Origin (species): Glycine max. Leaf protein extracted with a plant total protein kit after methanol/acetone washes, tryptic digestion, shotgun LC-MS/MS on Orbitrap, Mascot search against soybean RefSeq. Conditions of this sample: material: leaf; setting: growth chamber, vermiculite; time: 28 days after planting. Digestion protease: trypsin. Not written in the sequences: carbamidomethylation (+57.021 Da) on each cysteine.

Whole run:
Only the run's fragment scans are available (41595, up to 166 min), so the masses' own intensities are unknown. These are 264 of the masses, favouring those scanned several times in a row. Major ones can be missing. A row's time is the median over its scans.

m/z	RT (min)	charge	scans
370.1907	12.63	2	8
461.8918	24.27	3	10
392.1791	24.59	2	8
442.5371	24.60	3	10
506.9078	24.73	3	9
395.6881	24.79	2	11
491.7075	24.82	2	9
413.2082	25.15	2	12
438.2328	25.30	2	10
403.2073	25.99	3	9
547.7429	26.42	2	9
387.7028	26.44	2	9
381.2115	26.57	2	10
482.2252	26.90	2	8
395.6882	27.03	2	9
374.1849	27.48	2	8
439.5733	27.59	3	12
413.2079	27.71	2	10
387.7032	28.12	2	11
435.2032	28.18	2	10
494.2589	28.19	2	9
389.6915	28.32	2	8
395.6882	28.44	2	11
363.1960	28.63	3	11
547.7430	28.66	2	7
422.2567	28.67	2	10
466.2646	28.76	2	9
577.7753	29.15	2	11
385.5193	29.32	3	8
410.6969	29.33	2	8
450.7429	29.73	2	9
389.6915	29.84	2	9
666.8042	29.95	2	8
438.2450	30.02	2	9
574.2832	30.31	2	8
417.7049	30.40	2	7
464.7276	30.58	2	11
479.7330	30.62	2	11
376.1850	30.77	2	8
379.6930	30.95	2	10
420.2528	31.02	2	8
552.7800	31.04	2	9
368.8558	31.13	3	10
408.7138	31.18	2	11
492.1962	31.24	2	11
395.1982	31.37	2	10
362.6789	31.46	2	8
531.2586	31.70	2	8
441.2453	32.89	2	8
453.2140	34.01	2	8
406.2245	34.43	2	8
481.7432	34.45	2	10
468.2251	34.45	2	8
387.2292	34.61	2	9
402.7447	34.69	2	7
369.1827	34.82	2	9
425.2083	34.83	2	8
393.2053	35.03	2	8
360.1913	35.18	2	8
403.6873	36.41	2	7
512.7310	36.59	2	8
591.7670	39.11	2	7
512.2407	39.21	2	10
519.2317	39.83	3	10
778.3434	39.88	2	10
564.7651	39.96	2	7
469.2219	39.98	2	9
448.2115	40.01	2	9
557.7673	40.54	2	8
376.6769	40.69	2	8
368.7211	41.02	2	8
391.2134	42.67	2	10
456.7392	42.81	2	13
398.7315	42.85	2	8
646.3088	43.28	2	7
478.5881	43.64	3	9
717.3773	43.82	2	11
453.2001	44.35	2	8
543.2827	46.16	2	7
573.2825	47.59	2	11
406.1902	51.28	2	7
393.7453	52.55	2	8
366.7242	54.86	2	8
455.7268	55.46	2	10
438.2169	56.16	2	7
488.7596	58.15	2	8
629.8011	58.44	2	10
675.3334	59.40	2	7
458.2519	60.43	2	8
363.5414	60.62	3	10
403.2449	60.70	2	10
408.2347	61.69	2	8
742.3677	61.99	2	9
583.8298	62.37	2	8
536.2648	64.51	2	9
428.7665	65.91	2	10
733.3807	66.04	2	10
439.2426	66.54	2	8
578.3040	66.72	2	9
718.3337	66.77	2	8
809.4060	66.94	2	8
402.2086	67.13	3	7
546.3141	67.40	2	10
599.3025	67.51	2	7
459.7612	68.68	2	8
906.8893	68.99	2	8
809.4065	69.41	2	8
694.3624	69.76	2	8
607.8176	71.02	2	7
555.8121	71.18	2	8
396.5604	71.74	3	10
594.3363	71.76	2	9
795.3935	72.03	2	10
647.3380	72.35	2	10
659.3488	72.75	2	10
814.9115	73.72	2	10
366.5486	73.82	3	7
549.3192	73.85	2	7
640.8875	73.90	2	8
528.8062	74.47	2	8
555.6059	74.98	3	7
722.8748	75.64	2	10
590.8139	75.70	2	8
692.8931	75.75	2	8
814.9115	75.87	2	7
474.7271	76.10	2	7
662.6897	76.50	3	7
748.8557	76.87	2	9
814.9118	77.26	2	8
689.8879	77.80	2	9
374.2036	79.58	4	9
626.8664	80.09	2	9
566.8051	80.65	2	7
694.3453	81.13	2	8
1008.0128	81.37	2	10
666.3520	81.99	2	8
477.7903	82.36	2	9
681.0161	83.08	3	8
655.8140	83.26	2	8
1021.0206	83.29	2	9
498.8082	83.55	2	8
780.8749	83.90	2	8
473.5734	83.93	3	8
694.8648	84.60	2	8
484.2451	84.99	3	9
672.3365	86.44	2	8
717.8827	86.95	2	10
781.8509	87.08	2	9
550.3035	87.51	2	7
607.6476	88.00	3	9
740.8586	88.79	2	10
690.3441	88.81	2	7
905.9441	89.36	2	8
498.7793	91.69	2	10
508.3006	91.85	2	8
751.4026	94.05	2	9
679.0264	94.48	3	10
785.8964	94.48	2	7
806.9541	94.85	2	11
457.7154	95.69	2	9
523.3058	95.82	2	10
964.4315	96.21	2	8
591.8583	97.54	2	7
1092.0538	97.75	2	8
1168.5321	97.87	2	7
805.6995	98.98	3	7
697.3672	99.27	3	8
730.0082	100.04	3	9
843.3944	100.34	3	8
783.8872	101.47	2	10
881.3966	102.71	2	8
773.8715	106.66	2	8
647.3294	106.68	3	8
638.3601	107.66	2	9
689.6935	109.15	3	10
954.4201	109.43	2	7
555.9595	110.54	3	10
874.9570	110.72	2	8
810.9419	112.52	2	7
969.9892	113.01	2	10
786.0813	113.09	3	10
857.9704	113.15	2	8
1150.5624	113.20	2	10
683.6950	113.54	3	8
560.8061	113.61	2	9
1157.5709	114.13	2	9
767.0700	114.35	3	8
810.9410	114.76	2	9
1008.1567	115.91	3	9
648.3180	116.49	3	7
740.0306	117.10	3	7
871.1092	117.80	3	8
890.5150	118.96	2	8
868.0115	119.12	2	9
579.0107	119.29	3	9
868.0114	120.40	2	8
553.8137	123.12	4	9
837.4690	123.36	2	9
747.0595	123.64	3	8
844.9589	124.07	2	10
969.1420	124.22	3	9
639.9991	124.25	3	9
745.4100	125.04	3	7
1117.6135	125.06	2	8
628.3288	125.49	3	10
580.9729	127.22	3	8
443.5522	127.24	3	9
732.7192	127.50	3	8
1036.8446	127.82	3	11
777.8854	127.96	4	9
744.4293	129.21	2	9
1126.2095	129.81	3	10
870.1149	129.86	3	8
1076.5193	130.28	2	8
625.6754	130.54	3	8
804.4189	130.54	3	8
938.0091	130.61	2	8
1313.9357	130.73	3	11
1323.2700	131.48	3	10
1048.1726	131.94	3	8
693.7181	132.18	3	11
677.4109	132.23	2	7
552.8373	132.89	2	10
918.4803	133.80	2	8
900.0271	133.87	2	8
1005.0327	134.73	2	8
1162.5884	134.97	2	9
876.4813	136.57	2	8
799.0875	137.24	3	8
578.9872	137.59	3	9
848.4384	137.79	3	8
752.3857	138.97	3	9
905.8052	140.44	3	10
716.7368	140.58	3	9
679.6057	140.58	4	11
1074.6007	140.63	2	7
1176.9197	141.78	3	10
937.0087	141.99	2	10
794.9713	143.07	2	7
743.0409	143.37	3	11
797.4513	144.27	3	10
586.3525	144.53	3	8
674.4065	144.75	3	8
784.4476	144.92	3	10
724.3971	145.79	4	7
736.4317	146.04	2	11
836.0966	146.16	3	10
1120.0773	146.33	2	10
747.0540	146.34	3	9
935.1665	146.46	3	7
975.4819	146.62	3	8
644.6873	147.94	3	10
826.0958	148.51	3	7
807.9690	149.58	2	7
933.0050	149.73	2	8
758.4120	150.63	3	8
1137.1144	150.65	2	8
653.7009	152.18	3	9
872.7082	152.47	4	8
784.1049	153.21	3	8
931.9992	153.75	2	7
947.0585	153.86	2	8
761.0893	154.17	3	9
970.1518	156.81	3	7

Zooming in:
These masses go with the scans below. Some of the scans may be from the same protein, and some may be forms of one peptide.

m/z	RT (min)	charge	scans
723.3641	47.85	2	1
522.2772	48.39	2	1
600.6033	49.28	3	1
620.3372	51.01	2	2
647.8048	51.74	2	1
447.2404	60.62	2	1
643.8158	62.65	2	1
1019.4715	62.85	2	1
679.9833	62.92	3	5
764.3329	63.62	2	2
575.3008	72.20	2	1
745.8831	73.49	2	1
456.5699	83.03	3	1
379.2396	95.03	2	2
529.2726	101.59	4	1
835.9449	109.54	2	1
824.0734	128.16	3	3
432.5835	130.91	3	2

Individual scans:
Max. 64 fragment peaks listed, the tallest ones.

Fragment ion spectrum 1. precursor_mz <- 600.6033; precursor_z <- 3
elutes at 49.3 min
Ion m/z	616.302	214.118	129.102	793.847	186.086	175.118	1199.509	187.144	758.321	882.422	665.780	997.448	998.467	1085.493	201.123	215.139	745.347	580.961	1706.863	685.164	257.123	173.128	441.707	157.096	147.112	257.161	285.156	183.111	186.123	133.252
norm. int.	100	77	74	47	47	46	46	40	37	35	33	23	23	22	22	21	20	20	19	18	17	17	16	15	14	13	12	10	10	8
Putative IDs:
  GGVAGQMTTDHEPNTER - confident, 99%
What each peak is: 175.118 [y1 +R]; 616.302 [y5]; 745.347 [y6 +E]; 441.707 [y7(2+) +H]; 997.448 [y8 +D]; 1199.509 [y10 +TT]; 665.780 [y11(2+) +M]; 758.321 [y13(2+) +GQ]; 793.847 [y14(2+) +A]; 214.118 [b3 +GGV]; 285.156 [b4 +A]; 186.123 [a3]; 257.161 [a4]; 129.102 [int GV-CO]; 157.096 [int GV]; 186.086 [int GQ]; 257.123 [int AGQ]

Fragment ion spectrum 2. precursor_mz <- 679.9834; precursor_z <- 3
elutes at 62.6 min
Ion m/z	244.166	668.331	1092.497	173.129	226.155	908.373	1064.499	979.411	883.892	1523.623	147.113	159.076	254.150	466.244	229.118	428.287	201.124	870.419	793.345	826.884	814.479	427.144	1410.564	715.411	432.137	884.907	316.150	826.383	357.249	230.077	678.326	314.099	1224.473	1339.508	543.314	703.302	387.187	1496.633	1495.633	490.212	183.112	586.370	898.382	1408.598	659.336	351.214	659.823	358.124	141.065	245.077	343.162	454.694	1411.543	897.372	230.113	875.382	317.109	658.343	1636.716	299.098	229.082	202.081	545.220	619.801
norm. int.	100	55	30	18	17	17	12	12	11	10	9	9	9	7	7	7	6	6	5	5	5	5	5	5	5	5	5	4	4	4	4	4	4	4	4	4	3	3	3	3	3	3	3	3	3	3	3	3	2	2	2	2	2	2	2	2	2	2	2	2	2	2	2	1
Putative IDs:
  ASIDNSDPPRDPDDDALPK - confident, 99%
What each peak is: 147.113 [y1 +K]; 244.166 [y2 +P]; 357.249 [y3 +L]; 428.287 [y4 +A]; 543.314 [y5 +D]; 658.343 [y6 +D]; 870.419 [y8 +PD]; 619.801 [y11(2+) +PRD]; 668.331 [y12(2+) +P]; 826.383 [y15(2+) +NSD]; 883.892 [y16(2+) +D]; 159.076 [b2 +AS]; 387.187 [b4 +ID]; 1495.633 [b14]; 226.155 [y2-H2O]; 659.823 [y12-NH3(2+)]; 875.382 [y16-NH3(2+)]; 141.065 [b2-H2O]; 254.150 [b3-H2O]; 173.129 [int SI-CO]; 183.112 [int SI-H2O]; 201.124 [int SI]; 202.081 [int NS]; 229.118 [int ID]; 230.077 [int DN]; 299.098 [int DNS-H2O]; 316.150 [int SID]; 317.109 [int DNS]; 343.162 [int IDN]; 351.214 [int PPR]; 432.137 [int DNSD]; 466.244 [int DPPR]; 678.326 [int PPRDPD]; 826.884 [y15(2+) iso1]; 1496.633 [b14 iso1]

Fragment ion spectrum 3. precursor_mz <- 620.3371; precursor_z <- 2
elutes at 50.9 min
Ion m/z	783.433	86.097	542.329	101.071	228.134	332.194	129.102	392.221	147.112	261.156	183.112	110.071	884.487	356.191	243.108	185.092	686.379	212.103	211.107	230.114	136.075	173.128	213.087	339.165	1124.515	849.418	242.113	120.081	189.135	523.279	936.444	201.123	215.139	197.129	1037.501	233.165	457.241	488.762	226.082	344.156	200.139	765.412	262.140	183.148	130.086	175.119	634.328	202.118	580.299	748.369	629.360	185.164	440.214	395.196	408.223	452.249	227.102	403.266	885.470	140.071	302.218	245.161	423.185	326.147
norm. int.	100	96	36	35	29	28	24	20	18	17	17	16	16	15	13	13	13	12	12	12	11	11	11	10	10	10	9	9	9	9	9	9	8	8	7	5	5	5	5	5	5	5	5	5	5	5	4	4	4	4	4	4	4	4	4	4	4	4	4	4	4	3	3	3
Putative IDs:
  LNQTPGSPIAGGK - confident, 99%
What each peak is: 147.112 [y1 +K]; 261.156 [y3 +GG]; 332.194 [y4 +A]; 542.329 [y6 +PI]; 629.360 [y7 +S]; 686.379 [y8 +G]; 783.433 [y9 +P]; 392.221 [y9(2+)]; 884.487 [y10 +T]; 228.134 [b2 +LN]; 356.191 [b3 +Q]; 457.241 [b4 +T]; 129.102 [y1-H2O]; 130.086 [y1-NH3]; 765.412 [y9-H2O]; 211.107 [b2-NH3]; 339.165 [b3-NH3]; 440.214 [b4-NH3]; 200.139 [a2]; 185.092 [int SP]; 202.118 [int QT-CO]; 212.103 [int QT-H2O]; 230.114 [int QT]; 242.113 [int PGS]; 243.108 [int NQ]; 326.147 [int NQT-H2O]; 344.156 [int NQT]; 452.249 [int PGSPI]; 86.097 [immonium L/I]; 101.071 [immonium Q]

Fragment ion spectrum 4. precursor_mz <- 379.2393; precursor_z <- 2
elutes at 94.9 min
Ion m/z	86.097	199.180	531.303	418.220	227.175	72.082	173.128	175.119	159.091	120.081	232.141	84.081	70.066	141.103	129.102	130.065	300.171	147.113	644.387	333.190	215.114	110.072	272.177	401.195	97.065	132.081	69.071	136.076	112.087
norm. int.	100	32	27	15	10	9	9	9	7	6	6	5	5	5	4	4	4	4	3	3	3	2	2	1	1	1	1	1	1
Putative IDs:
  ILGNKGR - possible, 45%
What each peak is: 175.119 [y1 +R]; 232.141 [y2 +G]; 531.303 [y5 +GNK]; 644.387 [y6 +L]; 227.175 [b2 +IL]; 215.114 [y2-NH3]; 199.180 [a2]; 84.081 [immonium K-NH3]; 86.097 [immonium L/I]; 112.087 [immonium R-NH3]

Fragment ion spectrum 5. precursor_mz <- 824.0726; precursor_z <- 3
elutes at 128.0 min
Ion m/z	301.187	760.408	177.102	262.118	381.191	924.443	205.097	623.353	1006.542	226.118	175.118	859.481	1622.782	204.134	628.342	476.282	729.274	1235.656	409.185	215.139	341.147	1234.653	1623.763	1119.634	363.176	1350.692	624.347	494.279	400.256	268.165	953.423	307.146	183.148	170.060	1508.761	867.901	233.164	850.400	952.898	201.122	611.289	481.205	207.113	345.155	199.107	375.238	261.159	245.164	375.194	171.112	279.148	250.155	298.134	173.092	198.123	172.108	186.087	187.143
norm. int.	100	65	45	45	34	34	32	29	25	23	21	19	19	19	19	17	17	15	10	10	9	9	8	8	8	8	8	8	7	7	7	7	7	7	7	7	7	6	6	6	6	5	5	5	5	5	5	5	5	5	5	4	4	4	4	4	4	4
Putative IDs:
  GFGFITPQDGTDDLFVHFTSIR - confident, 99%
What each peak is: 175.118 [y1 +R]; 375.238 [y3 +SI]; 476.282 [y4 +T]; 623.353 [y5 +F]; 760.408 [y6 +H]; 859.481 [y7 +V]; 1006.542 [y8 +F]; 1119.634 [y9 +L]; 1234.653 [y10 +D]; 1622.782 [y14]; 205.097 [b2 +GF]; 262.118 [b3 +G]; 409.185 [b4 +F]; 924.443 [b17(2+)]; 177.102 [a2]; 381.191 [a4]; 171.112 [int TP-CO]; 187.143 [int IT-CO]; 198.123 [int PQ-CO]; 199.107 [int TP]; 201.122 [int SI]; 215.139 [int IT]; 226.118 [int PQ]; 233.164 [int FI-CO]; 261.159 [int FI]; 341.147 [int PQD]

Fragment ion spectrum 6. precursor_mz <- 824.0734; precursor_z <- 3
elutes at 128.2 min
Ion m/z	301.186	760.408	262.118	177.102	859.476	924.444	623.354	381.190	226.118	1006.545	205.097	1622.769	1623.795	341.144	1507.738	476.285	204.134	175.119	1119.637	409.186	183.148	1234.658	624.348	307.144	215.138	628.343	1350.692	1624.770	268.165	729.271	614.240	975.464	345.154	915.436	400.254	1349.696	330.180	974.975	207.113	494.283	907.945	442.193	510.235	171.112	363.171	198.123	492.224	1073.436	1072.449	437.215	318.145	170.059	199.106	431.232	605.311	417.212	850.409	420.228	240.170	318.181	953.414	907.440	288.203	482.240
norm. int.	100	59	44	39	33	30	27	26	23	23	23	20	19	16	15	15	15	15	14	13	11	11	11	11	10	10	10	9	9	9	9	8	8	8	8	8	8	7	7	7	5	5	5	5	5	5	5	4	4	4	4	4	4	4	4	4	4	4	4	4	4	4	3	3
Same precursor as scan 5 and at about the same time. The peaks in common include that scan's y4, y5, y6, y7, y8, y9, y10 and y14.
Putative IDs:
  GFGFITPQDGTDDLFVHFTSIR - confident, 99%
What each peak is: 175.119 [y1 +R]; 288.203 [y2 +I]; 476.285 [y4 +TS]; 623.354 [y5 +F]; 760.408 [y6 +H]; 859.476 [y7 +V]; 1006.545 [y8 +F]; 1119.637 [y9 +L]; 1234.658 [y10 +D]; 1349.696 [y11 +D]; 1507.738 [y13 +GT]; 1622.769 [y14 +D]; 974.975 [y17(2+) +TPQ]; 205.097 [b2 +GF]; 262.118 [b3 +G]; 409.186 [b4 +F]; 605.311 [b6-H2O]; 915.436 [b17-H2O(2+)]; 177.102 [a2]; 381.190 [a4]; 171.112 [int TP-CO]; 198.123 [int PQ-CO]; 199.106 [int TP]; 215.138 [int IT]; 226.118 [int PQ]; 318.181 [int GFI]; 341.144 [int PQD]; 442.193 [int TPQD]; 614.240 [int PQDGTD]; 1350.692 [y11 iso1]

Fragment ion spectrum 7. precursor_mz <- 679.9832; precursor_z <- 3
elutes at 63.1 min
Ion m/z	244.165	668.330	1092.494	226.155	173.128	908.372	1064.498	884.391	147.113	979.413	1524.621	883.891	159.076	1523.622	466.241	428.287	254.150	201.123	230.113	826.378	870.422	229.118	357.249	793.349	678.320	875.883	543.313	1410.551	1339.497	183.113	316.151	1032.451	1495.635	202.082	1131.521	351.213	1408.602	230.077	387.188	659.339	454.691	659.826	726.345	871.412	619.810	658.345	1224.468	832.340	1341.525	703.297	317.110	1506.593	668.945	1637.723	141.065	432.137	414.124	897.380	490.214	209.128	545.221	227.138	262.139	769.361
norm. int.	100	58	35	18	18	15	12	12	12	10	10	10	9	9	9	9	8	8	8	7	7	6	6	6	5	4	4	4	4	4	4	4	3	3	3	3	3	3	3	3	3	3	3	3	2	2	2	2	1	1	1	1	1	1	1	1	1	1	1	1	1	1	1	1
The same precursor as scan 2 and at about the same time. The peaks in common include that scan's y4, y5, y6, y8, y11(2+), y12(2+), y15(2+) and y16(2+).
Putative IDs:
  ASIDNSDPPRDPDDDALPK - confident, 99%
What each peak is: 147.113 [y1 +K]; 244.165 [y2 +P]; 357.249 [y3 +L]; 428.287 [y4 +A]; 543.313 [y5 +D]; 658.345 [y6 +D]; 870.422 [y8 +PD]; 619.810 [y11(2+) +PRD]; 668.330 [y12(2+) +P]; 769.361 [y14(2+) +SD]; 826.378 [y15(2+) +N]; 883.891 [y16(2+) +D]; 159.076 [b2 +AS]; 387.188 [b4 +ID]; 703.297 [b7 +NSD]; 1495.635 [b14]; 226.155 [y2-H2O]; 227.138 [y2-NH3]; 659.826 [y12-NH3(2+)]; 141.065 [b2-H2O]; 254.150 [b3-H2O]; 832.340 [b16-H2O(2+)]; 173.128 [int SI-CO]; 183.113 [int SI-H2O]; 201.123 [int SI]; 202.082 [int NS]; 229.118 [int ID]; 230.077 [int DN]; 316.151 [int SID]; 317.110 [int DNS]; 351.213 [int PPR]; 432.137 [int DNSD]; 466.241 [int DPPR]; 678.320 [int PPRDPD]; 884.391 [y16(2+) iso1]

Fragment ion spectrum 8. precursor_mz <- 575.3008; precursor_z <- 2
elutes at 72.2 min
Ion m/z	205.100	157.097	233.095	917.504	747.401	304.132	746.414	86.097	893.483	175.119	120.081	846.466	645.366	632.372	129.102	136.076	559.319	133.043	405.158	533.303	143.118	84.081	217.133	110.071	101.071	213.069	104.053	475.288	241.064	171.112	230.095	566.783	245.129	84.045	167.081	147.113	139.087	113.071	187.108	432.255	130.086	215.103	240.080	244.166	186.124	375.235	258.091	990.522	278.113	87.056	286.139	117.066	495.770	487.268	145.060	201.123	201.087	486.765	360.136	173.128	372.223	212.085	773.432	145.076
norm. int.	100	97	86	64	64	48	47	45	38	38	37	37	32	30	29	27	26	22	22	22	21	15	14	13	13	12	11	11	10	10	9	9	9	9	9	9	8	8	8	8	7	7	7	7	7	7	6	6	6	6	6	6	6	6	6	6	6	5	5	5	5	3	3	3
Putative IDs:
  TMAVDVTSAVR - confident, 99%
What each peak is: 175.119 [y1 +R]; 432.255 [y4 +SAV]; 533.303 [y5 +T]; 632.372 [y6 +V]; 747.401 [y7 +D]; 846.466 [y8 +V]; 917.504 [y9 +A]; 233.095 [b2 +TM]; 304.132 [b3 +A]; 205.100 [a2]; 566.783 [precursor-NH3(2+)]; 143.118 [int AV-CO]; 171.112 [int AV]; 173.128 [int VT-CO]; 187.108 [int VD-CO]; 201.123 [int VT]; 215.103 [int VD]; 286.139 [int AVD]; 104.053 [immonium M]
Another precursor seems to contribute: CPFTGNVSIR (2+, m/z 575.79): 258.091 [b2]; 375.235 [y3]; 405.158 [b3]; 645.366 [y6]; 746.414 [y7]; 893.483 [y8]

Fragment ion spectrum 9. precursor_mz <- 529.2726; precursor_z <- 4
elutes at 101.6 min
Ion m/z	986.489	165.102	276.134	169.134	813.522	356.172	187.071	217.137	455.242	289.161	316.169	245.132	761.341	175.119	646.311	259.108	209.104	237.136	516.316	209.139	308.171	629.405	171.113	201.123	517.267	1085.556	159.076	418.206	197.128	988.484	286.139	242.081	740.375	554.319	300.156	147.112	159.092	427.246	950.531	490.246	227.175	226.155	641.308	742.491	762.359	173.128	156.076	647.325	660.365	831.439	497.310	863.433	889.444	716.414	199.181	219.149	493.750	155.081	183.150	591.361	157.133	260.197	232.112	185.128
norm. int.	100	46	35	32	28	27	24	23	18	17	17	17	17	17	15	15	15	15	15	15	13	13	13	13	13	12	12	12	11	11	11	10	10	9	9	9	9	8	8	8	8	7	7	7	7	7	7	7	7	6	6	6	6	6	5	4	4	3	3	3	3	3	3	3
Putative IDs:
  FQIGEVFAHVPKDEVENR - confident, 99%
What each peak is: 175.119 [y1 +R]; 289.161 [y2 +N]; 418.206 [y3 +E]; 517.267 [y4 +V]; 646.311 [y5 +E]; 761.341 [y6 +D]; 889.444 [y7 +K]; 986.489 [y8 +P]; 493.750 [y8(2+)]; 1085.556 [y9 +V]; 647.325 [y11(2+) +AH]; 863.433 [y15(2+)]; 276.134 [b2 +FQ]; 259.108 [b2-NH3]; 286.139 [int GEV]; 300.156 [int IGE]; 308.171 [int AHV]; 356.172 [int FAH]; 455.242 [int VFAH]

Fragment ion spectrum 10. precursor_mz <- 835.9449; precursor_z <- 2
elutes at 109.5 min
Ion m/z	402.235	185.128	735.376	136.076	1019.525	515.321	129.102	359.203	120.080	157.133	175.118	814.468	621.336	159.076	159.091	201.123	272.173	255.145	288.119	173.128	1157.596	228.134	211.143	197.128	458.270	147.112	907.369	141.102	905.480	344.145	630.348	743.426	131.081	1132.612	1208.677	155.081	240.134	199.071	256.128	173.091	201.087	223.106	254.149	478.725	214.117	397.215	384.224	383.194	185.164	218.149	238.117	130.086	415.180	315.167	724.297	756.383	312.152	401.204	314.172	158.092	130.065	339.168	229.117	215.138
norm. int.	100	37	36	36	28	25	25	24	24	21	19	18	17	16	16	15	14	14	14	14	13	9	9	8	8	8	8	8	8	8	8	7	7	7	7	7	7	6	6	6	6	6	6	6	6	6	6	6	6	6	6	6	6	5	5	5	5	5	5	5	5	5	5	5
Putative IDs:
  LAESLDDLALDIPSAK - confident, 99%
What each peak is: 147.112 [y1 +K]; 218.149 [y2 +A]; 402.235 [y4 +PS]; 515.321 [y5 +I]; 630.348 [y6 +D]; 743.426 [y7 +L]; 814.468 [y8 +A]; 1157.596 [y11 +DDL]; 185.128 [b2 +LA]; 314.172 [b3 +E]; 401.204 [b4 +S]; 129.102 [y1-H2O]; 130.086 [y1-NH3]; 201.123 [y2-NH3]; 384.224 [y4-H2O]; 735.376 [y14-NH3(2+)]; 383.194 [b4-H2O]; 157.133 [a2]; 131.081 [int SA-CO]; 159.076 [int SA]; 173.091 [int AE-CO]; 201.087 [int AE]; 211.143 [int IP]; 229.117 [int LD]; 238.117 [int PSA-H2O]; 256.128 [int PSA]; 288.119 [int AES]; 344.145 [int LDD]; 415.180 [int DDLA]

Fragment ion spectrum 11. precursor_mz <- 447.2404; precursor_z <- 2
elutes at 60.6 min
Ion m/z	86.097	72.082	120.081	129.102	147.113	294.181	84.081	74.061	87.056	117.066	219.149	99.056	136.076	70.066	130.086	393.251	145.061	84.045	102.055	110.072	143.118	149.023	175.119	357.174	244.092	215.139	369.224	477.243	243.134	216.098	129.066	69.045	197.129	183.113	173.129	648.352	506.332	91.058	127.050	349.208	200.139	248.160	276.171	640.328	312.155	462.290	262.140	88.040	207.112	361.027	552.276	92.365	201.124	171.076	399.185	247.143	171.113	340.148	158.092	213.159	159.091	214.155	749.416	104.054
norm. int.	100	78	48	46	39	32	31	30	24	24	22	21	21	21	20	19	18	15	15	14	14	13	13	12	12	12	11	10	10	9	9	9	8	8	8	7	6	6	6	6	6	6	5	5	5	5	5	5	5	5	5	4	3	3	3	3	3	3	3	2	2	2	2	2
Putative IDs:
  GSNEIVFK - confident, 99%
What each peak is: 147.113 [y1 +K]; 294.181 [y2 +F]; 393.251 [y3 +V]; 506.332 [y4 +I]; 749.416 [y6 +NE]; 145.061 [b2 +GS]; 129.102 [y1-H2O]; 130.086 [y1-NH3]; 276.171 [y2-H2O]; 127.050 [b2-H2O]; 117.066 [a2]; 213.159 [int IV]; 215.139 [int EI-CO]; 216.098 [int NE-CO]; 219.149 [int VF-CO]; 243.134 [int EI]; 244.092 [int NE]; 247.143 [int VF]; 357.174 [int NEI]; 72.082 [immonium V]; 84.045 [immonium E-H2O]; 84.081 [immonium K-NH3]; 86.097 [immonium L/I]; 87.056 [immonium N]; 102.055 [immonium E]; 120.081 [immonium F]

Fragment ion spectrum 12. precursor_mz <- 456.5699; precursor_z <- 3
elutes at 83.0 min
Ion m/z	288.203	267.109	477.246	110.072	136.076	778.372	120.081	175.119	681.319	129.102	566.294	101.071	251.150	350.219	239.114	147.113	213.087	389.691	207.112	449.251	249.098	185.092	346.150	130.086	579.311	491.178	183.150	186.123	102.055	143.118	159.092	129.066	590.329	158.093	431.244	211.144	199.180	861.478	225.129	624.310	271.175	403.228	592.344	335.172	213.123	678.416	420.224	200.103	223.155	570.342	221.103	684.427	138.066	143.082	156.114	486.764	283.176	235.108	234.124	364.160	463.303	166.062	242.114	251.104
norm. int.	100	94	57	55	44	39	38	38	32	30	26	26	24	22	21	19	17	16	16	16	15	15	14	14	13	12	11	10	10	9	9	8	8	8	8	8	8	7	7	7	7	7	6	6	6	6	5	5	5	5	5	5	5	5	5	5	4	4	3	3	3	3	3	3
Putative IDs:
  HEPIIPDYDLR - confident, 99%
What each peak is: 175.119 [y1 +R]; 288.203 [y2 +L]; 403.228 [y3 +D]; 566.294 [y4 +Y]; 681.319 [y5 +D]; 778.372 [y6 +P]; 389.691 [y6(2+)]; 267.109 [b2 +HE]; 364.160 [b3 +P]; 477.246 [b4 +I]; 590.329 [b5 +I]; 158.093 [y1-NH3]; 271.175 [y2-NH3]; 249.098 [b2-H2O]; 346.150 [b3-H2O]; 239.114 [a2]; 449.251 [a4]; 183.150 [int PI-CO]; 185.092 [int PD-CO]; 211.144 [int PI]; 213.087 [int PD]; 491.178 [int PDYD]; 102.055 [immonium E]; 110.072 [immonium H]; 136.076 [immonium Y]

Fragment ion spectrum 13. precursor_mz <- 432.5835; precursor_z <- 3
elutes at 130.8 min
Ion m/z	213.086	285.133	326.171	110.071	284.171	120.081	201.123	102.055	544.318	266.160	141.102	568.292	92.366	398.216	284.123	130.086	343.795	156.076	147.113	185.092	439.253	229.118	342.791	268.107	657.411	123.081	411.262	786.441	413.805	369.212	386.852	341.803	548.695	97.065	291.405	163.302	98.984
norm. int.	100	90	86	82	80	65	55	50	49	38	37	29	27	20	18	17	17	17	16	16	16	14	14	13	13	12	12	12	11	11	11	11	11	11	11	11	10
Putative IDs:
  APDLLELLFHK - confident, 99%
What each peak is: 147.113 [y1 +K]; 284.171 [y2 +H]; 544.318 [y4 +LF]; 657.411 [y5 +L]; 786.441 [y6 +E]; 284.123 [b3 +APD]; 130.086 [y1-NH3]; 266.160 [y2-H2O]; 141.102 [a2]; 326.171 [int PDL]; 398.216 [int LFH]; 439.253 [int PDLL]; 568.292 [int PDLLE]; 102.055 [immonium E]; 110.071 [immonium H]; 120.081 [immonium F]

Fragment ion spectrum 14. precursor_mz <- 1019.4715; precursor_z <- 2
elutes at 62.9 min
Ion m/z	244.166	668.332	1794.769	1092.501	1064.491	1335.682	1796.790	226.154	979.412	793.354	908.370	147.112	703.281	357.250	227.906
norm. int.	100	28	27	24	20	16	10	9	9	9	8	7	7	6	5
The same neutral mass as scan 2, at another charge and at about the same time. Shared peaks include that scan's y1, y2, y3 and y12(2+).
Putative IDs:
  ASIDNSDPPRDPDDDALPK - possible, 60%
What each peak is: 147.112 [y1 +K]; 244.166 [y2 +P]; 357.250 [y3 +L]; 668.332 [y12(2+)]; 703.281 [b7]; 1794.769 [b17]; 226.154 [y2-H2O]

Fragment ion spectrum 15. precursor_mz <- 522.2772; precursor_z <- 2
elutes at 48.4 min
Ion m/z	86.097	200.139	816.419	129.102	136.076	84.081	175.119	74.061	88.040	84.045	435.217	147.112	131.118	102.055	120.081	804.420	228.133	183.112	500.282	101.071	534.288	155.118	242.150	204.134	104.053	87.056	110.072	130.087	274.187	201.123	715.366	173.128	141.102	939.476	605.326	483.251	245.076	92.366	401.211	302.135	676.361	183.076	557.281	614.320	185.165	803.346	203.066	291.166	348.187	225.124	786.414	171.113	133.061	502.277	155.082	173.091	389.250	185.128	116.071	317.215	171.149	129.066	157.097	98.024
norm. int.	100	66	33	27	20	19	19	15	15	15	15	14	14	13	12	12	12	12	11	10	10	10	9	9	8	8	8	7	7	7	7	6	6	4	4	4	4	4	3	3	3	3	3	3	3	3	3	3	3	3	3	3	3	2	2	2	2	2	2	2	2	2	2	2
Putative IDs:
  NITTNPEVR - confident, 99%
What each peak is: 175.119 [y1 +R]; 274.187 [y2 +V]; 500.282 [y4 +PE]; 614.320 [y5 +N]; 715.366 [y6 +T]; 816.419 [y7 +T]; 228.133 [b2 +NI]; 483.251 [y4-NH3]; 87.056 [a1]; 200.139 [a2]; 74.061 [immonium T]; 84.045 [immonium E-H2O]; 86.097 [immonium L/I]; 102.055 [immonium E]

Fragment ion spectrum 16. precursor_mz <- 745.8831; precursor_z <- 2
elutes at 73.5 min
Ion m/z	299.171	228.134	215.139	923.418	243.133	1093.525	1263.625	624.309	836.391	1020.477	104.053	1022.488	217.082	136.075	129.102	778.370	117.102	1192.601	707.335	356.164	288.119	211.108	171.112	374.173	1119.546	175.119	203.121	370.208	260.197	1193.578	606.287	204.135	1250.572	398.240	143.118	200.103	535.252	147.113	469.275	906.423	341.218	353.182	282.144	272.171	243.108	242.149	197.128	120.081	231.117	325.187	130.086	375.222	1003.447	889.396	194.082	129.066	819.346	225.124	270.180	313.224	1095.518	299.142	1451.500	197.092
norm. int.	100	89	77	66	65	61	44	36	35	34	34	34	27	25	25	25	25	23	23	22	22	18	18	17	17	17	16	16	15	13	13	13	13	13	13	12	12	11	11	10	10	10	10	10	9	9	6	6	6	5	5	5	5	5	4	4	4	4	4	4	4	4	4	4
Putative IDs:
  VQAVAVSPDSFQSR - confident, 99%
What each peak is: 175.119 [y1 +R]; 624.309 [y5]; 836.391 [y7 +PD]; 923.418 [y8 +S]; 1022.488 [y9 +V]; 1093.525 [y10 +A]; 1192.601 [y11 +V]; 1263.625 [y12 +A]; 228.134 [b2 +VQ]; 299.171 [b3 +A]; 398.240 [b4 +V]; 469.275 [b5 +A]; 211.108 [b2-NH3]; 282.144 [b3-NH3]; 143.118 [int AV-CO]; 171.112 [int AV]; 200.103 [int QA]; 242.149 [int AVA]; 270.180 [int VAV]; 341.218 [int AVAV]; 370.208 [int QAVA]; 120.081 [immonium F]
Another precursor seems to contribute: EIMVNQATACDLK (2+, m/z 746.86): 147.113 [y1]; 243.133 [b2]; 260.197 [y2]; 374.173 [b3]; 375.222 [y3]; 535.252 [y4]; 606.287 [y5]; 707.335 [y6]; 778.370 [y7]; 1020.477 [y9]; 1119.546 [y10]

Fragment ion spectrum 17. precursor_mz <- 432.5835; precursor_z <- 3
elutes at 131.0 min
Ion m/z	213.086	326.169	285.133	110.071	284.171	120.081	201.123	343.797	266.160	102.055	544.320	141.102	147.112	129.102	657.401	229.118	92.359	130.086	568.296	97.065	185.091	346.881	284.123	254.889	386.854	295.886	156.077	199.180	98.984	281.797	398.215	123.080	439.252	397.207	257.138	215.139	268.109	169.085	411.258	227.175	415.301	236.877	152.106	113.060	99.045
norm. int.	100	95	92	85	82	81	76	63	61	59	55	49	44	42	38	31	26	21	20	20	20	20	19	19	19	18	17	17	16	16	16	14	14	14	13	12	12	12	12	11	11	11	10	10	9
Same precursor as scan 13 and at about the same time. Recurring here: scan 13's b3, y1, y2, y4 and y5.
Putative IDs:
  APDLLELLFHK - confident, 99%
What each peak is: 147.112 [y1 +K]; 284.171 [y2 +H]; 544.320 [y4 +LF]; 657.401 [y5 +L]; 284.123 [b3 +APD]; 397.207 [b4 +L]; 129.102 [y1-H2O]; 130.086 [y1-NH3]; 266.160 [y2-H2O]; 141.102 [a2]; 326.169 [int PDL]; 398.215 [int LFH]; 439.252 [int PDLL]; 568.296 [int PDLLE]; 102.055 [immonium E]; 110.071 [immonium H]; 120.081 [immonium F]

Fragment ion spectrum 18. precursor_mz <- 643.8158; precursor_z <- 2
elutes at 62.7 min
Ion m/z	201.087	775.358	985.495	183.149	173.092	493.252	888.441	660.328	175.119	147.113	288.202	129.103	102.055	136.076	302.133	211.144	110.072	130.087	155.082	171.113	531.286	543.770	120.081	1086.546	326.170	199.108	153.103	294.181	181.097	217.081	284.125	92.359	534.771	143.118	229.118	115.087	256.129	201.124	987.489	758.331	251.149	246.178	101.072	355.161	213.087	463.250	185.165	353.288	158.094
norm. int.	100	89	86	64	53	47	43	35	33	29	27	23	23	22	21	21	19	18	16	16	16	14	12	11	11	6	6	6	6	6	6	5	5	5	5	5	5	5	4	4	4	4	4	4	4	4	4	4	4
Putative IDs:
  AETPIDENEIR - confident, 99%
What each peak is: 175.119 [y1 +R]; 288.202 [y2 +I]; 531.286 [y4 +NE]; 660.328 [y5 +E]; 775.358 [y6 +D]; 888.441 [y7 +I]; 985.495 [y8 +P]; 493.252 [y8(2+)]; 1086.546 [y9 +T]; 543.770 [y9(2+)]; 201.087 [b2 +AE]; 302.133 [b3 +T]; 158.094 [y1-NH3]; 758.331 [y6-NH3]; 534.771 [y9-H2O(2+)]; 284.125 [b3-H2O]; 173.092 [a2]; 171.113 [int TP-CO]; 181.097 [int TP-H2O]; 183.149 [int PI-CO]; 199.108 [int TP]; 201.124 [int ID-CO]; 211.144 [int PI]; 229.118 [int ID]; 326.170 [int PID]; 102.055 [immonium E]

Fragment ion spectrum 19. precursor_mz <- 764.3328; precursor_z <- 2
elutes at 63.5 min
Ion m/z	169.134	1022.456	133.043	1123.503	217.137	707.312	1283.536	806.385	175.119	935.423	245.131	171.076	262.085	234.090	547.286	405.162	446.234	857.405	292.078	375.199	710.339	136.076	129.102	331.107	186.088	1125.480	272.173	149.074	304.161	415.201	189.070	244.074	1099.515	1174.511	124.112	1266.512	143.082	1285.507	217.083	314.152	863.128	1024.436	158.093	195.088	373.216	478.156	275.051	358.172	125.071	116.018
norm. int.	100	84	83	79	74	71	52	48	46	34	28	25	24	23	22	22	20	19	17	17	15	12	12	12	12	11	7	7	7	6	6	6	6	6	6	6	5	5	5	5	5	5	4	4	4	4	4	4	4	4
Putative IDs:
  LMCTSEVCTAAER - confident, 99%
What each peak is: 175.119 [y1 +R]; 304.161 [y2 +E]; 375.199 [y3 +A]; 446.234 [y4 +A]; 547.286 [y5 +T]; 707.312 [y6 +C]; 806.385 [y7 +V]; 935.423 [y8 +E]; 1022.456 [y9 +S]; 1123.503 [y10 +T]; 1283.536 [y11 +C]; 245.131 [b2 +LM]; 405.162 [b3 +C]; 158.093 [y1-NH3]; 358.172 [y3-NH3]; 1266.512 [y11-NH3]; 217.137 [a2]; 143.082 [int AA]; 217.083 [int SE]; 234.090 [int CT-CO]; 244.074 [int CT-H2O]; 262.085 [int CT]; 292.078 [int MC]; 478.156 [int CTSE]; 133.043 [immonium C(cam)]

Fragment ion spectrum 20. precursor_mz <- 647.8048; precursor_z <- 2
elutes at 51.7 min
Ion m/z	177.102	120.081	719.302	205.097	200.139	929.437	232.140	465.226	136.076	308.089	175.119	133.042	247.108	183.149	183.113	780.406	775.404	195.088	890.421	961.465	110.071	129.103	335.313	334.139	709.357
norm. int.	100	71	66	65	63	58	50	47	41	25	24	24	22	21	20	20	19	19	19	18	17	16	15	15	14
Putative IDs:
  GFEADQGTAGVSR - probable, 90%
What each peak is: 175.119 [y1 +R]; 775.404 [y8]; 890.421 [y9 +D]; 961.465 [y10 +A]; 205.097 [b2 +GF]; 334.139 [b3 +E]; 177.102 [a2]; 120.081 [immonium F]

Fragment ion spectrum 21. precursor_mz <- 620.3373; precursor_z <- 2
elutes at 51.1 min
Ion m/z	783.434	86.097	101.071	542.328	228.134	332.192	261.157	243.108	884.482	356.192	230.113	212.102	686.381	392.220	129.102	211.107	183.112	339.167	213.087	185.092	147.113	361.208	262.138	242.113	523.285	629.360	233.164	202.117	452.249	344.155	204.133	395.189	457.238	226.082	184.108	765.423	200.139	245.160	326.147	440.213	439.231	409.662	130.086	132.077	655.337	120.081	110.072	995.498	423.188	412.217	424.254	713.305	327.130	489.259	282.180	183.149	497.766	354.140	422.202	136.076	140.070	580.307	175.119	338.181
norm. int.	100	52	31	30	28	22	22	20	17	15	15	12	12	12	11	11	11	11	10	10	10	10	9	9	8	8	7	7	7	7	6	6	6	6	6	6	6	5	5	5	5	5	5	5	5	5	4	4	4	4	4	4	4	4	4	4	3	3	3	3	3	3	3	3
The same precursor as scan 3 and at about the same time. Recurring here: that scan's y3, y4, y6, y7, y8, y9, y9(2+) and y10.
Putative IDs:
  LNQTPGSPIAGGK - confident, 99%
What each peak is: 147.113 [y1 +K]; 204.133 [y2 +G]; 261.157 [y3 +G]; 332.192 [y4 +A]; 542.328 [y6 +PI]; 629.360 [y7 +S]; 686.381 [y8 +G]; 783.434 [y9 +P]; 392.220 [y9(2+)]; 884.482 [y10 +T]; 228.134 [b2 +LN]; 356.192 [b3 +Q]; 457.238 [b4 +T]; 129.102 [y1-H2O]; 130.086 [y1-NH3]; 765.423 [y9-H2O]; 497.766 [y11-H2O(2+)]; 211.107 [b2-NH3]; 338.181 [b3-H2O]; 339.167 [b3-NH3]; 439.231 [b4-H2O]; 440.213 [b4-NH3]; 200.139 [a2]; 185.092 [int SP]; 202.117 [int QT-CO]; 212.102 [int QT-H2O]; 230.113 [int QT]; 242.113 [int PGS]; 243.108 [int NQ]; 282.180 [int PIA]; 326.147 [int NQT-H2O]; 344.155 [int NQT]; 452.249 [int PGSPI]; 523.285 [int PGSPIA]; 86.097 [immonium L/I]; 101.071 [immonium Q]

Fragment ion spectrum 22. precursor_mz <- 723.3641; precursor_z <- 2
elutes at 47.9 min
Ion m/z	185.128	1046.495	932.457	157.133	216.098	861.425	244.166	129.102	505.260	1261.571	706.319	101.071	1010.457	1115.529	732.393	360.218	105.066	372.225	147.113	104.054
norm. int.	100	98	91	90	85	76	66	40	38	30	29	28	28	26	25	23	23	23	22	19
Putative IDs:
  IASQNAENLSSSPK - confident, 99%
What each peak is: 147.113 [y1 +K]; 244.166 [y2 +P]; 505.260 [y5 +SSS]; 732.393 [y7 +NL]; 861.425 [y8 +E]; 932.457 [y9 +A]; 1046.495 [y10 +N]; 185.128 [b2 +IA]; 1115.529 [b11]; 129.102 [y1-H2O]; 157.133 [a2]; 216.098 [int SQ]; 101.071 [immonium Q]

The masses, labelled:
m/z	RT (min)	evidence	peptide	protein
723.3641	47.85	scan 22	IASQNAENLSSSPK	MI domain-containing protein (I1K072)
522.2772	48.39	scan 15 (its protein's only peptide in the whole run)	NITTNPEVR	NADH-ubiquinone reductase complex 1 MLRQ subunit (I1LNB8) (rests on one peptide)
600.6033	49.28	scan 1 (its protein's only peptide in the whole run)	GGVAGQMTTDHEPNTER	protein-serine/threonine phosphatase (A0A0R0JU00) (rests on one peptide)
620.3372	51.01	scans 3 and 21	LNQTPGSPIAGGK	2-carboxy-D-arabinitol-1-phosphatase (I1LRD0)
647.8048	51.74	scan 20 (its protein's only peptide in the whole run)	GFEADQGTAGVSR	CWF21 domain-containing protein (A0A0R0FPC6) (rests on one peptide)
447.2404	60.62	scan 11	GSNEIVFK	DNA/RNA-binding protein Alba-like domain-containing protein (C6TE19)
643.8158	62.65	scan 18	AETPIDENEIR	DNA/RNA-binding protein Alba-like domain-containing protein (C6TE19)
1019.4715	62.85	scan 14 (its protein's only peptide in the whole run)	ASIDNSDPPRDPDDDALPK (uncertain)	Outer envelope membrane protein 7 (A0A0R0KJC6), if the peptide is right (rests on one peptide)
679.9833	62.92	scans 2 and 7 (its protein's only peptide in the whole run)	ASIDNSDPPRDPDDDALPK	Outer envelope membrane protein 7 (A0A0R0KJC6) (rests on one peptide)
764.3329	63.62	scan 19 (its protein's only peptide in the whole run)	LMCTSEVCTAAER	Endoplasmic reticulum transmembrane protein (C6T197) (rests on one peptide)
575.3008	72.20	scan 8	TMAVDVTSAVR	Uncharacterized protein (I1KA68)
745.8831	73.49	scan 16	VQAVAVSPDSFQSR	Metal-dependent protein hydrolase (C6TAG0)
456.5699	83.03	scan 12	HEPIIPDYDLR	2-carboxy-D-arabinitol-1-phosphatase (I1LRD0)
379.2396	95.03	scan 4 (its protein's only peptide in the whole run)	ILGNKGR (only a guess)	F-box associated beta-propeller type 3 domain-containing protein (A0A0R0LD13), if the peptide is right (rests on one peptide)
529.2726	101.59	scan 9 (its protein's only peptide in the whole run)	FQIGEVFAHVPKDEVENR	Prefoldin subunit 4 (I1LBM5) (rests on one peptide)
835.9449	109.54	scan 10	LAESLDDLALDIPSAK	MI domain-containing protein (I1K072)
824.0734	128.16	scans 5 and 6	GFGFITPQDGTDDLFVHFTSIR	Uncharacterized protein (I1KA68)
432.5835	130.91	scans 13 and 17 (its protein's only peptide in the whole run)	APDLLELLFHK	Methionyl-tRNA formyltransferase, mitochondrial (I1K1P3) (rests on one peptide)

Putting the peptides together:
- Scans 3, 12 and 21: 2 peptides of 2-carboxy-D-arabinitol-1-phosphatase (LOC100794084, I1LRD0). These scans cover residues 130-140 and 258-270 of its 502 residues.
- Scans 5, 6 and 8: 2 peptides of Uncharacterized protein (LOC100815773, I1KA68). These scans cover residues 19-40 and 65-75 of its 176 residues.
- Scans 10 and 22: 2 peptides of MI domain-containing protein (LOC100784244, I1K072). These scans cover residues 18-31 and 365-380 of its 701 residues.
- Scans 11 and 18: 2 peptides of DNA/RNA-binding protein Alba-like domain-containing protein (LOC100818986, C6TE19). These scans cover residues 12-22 and 44-51 of its 249 residues.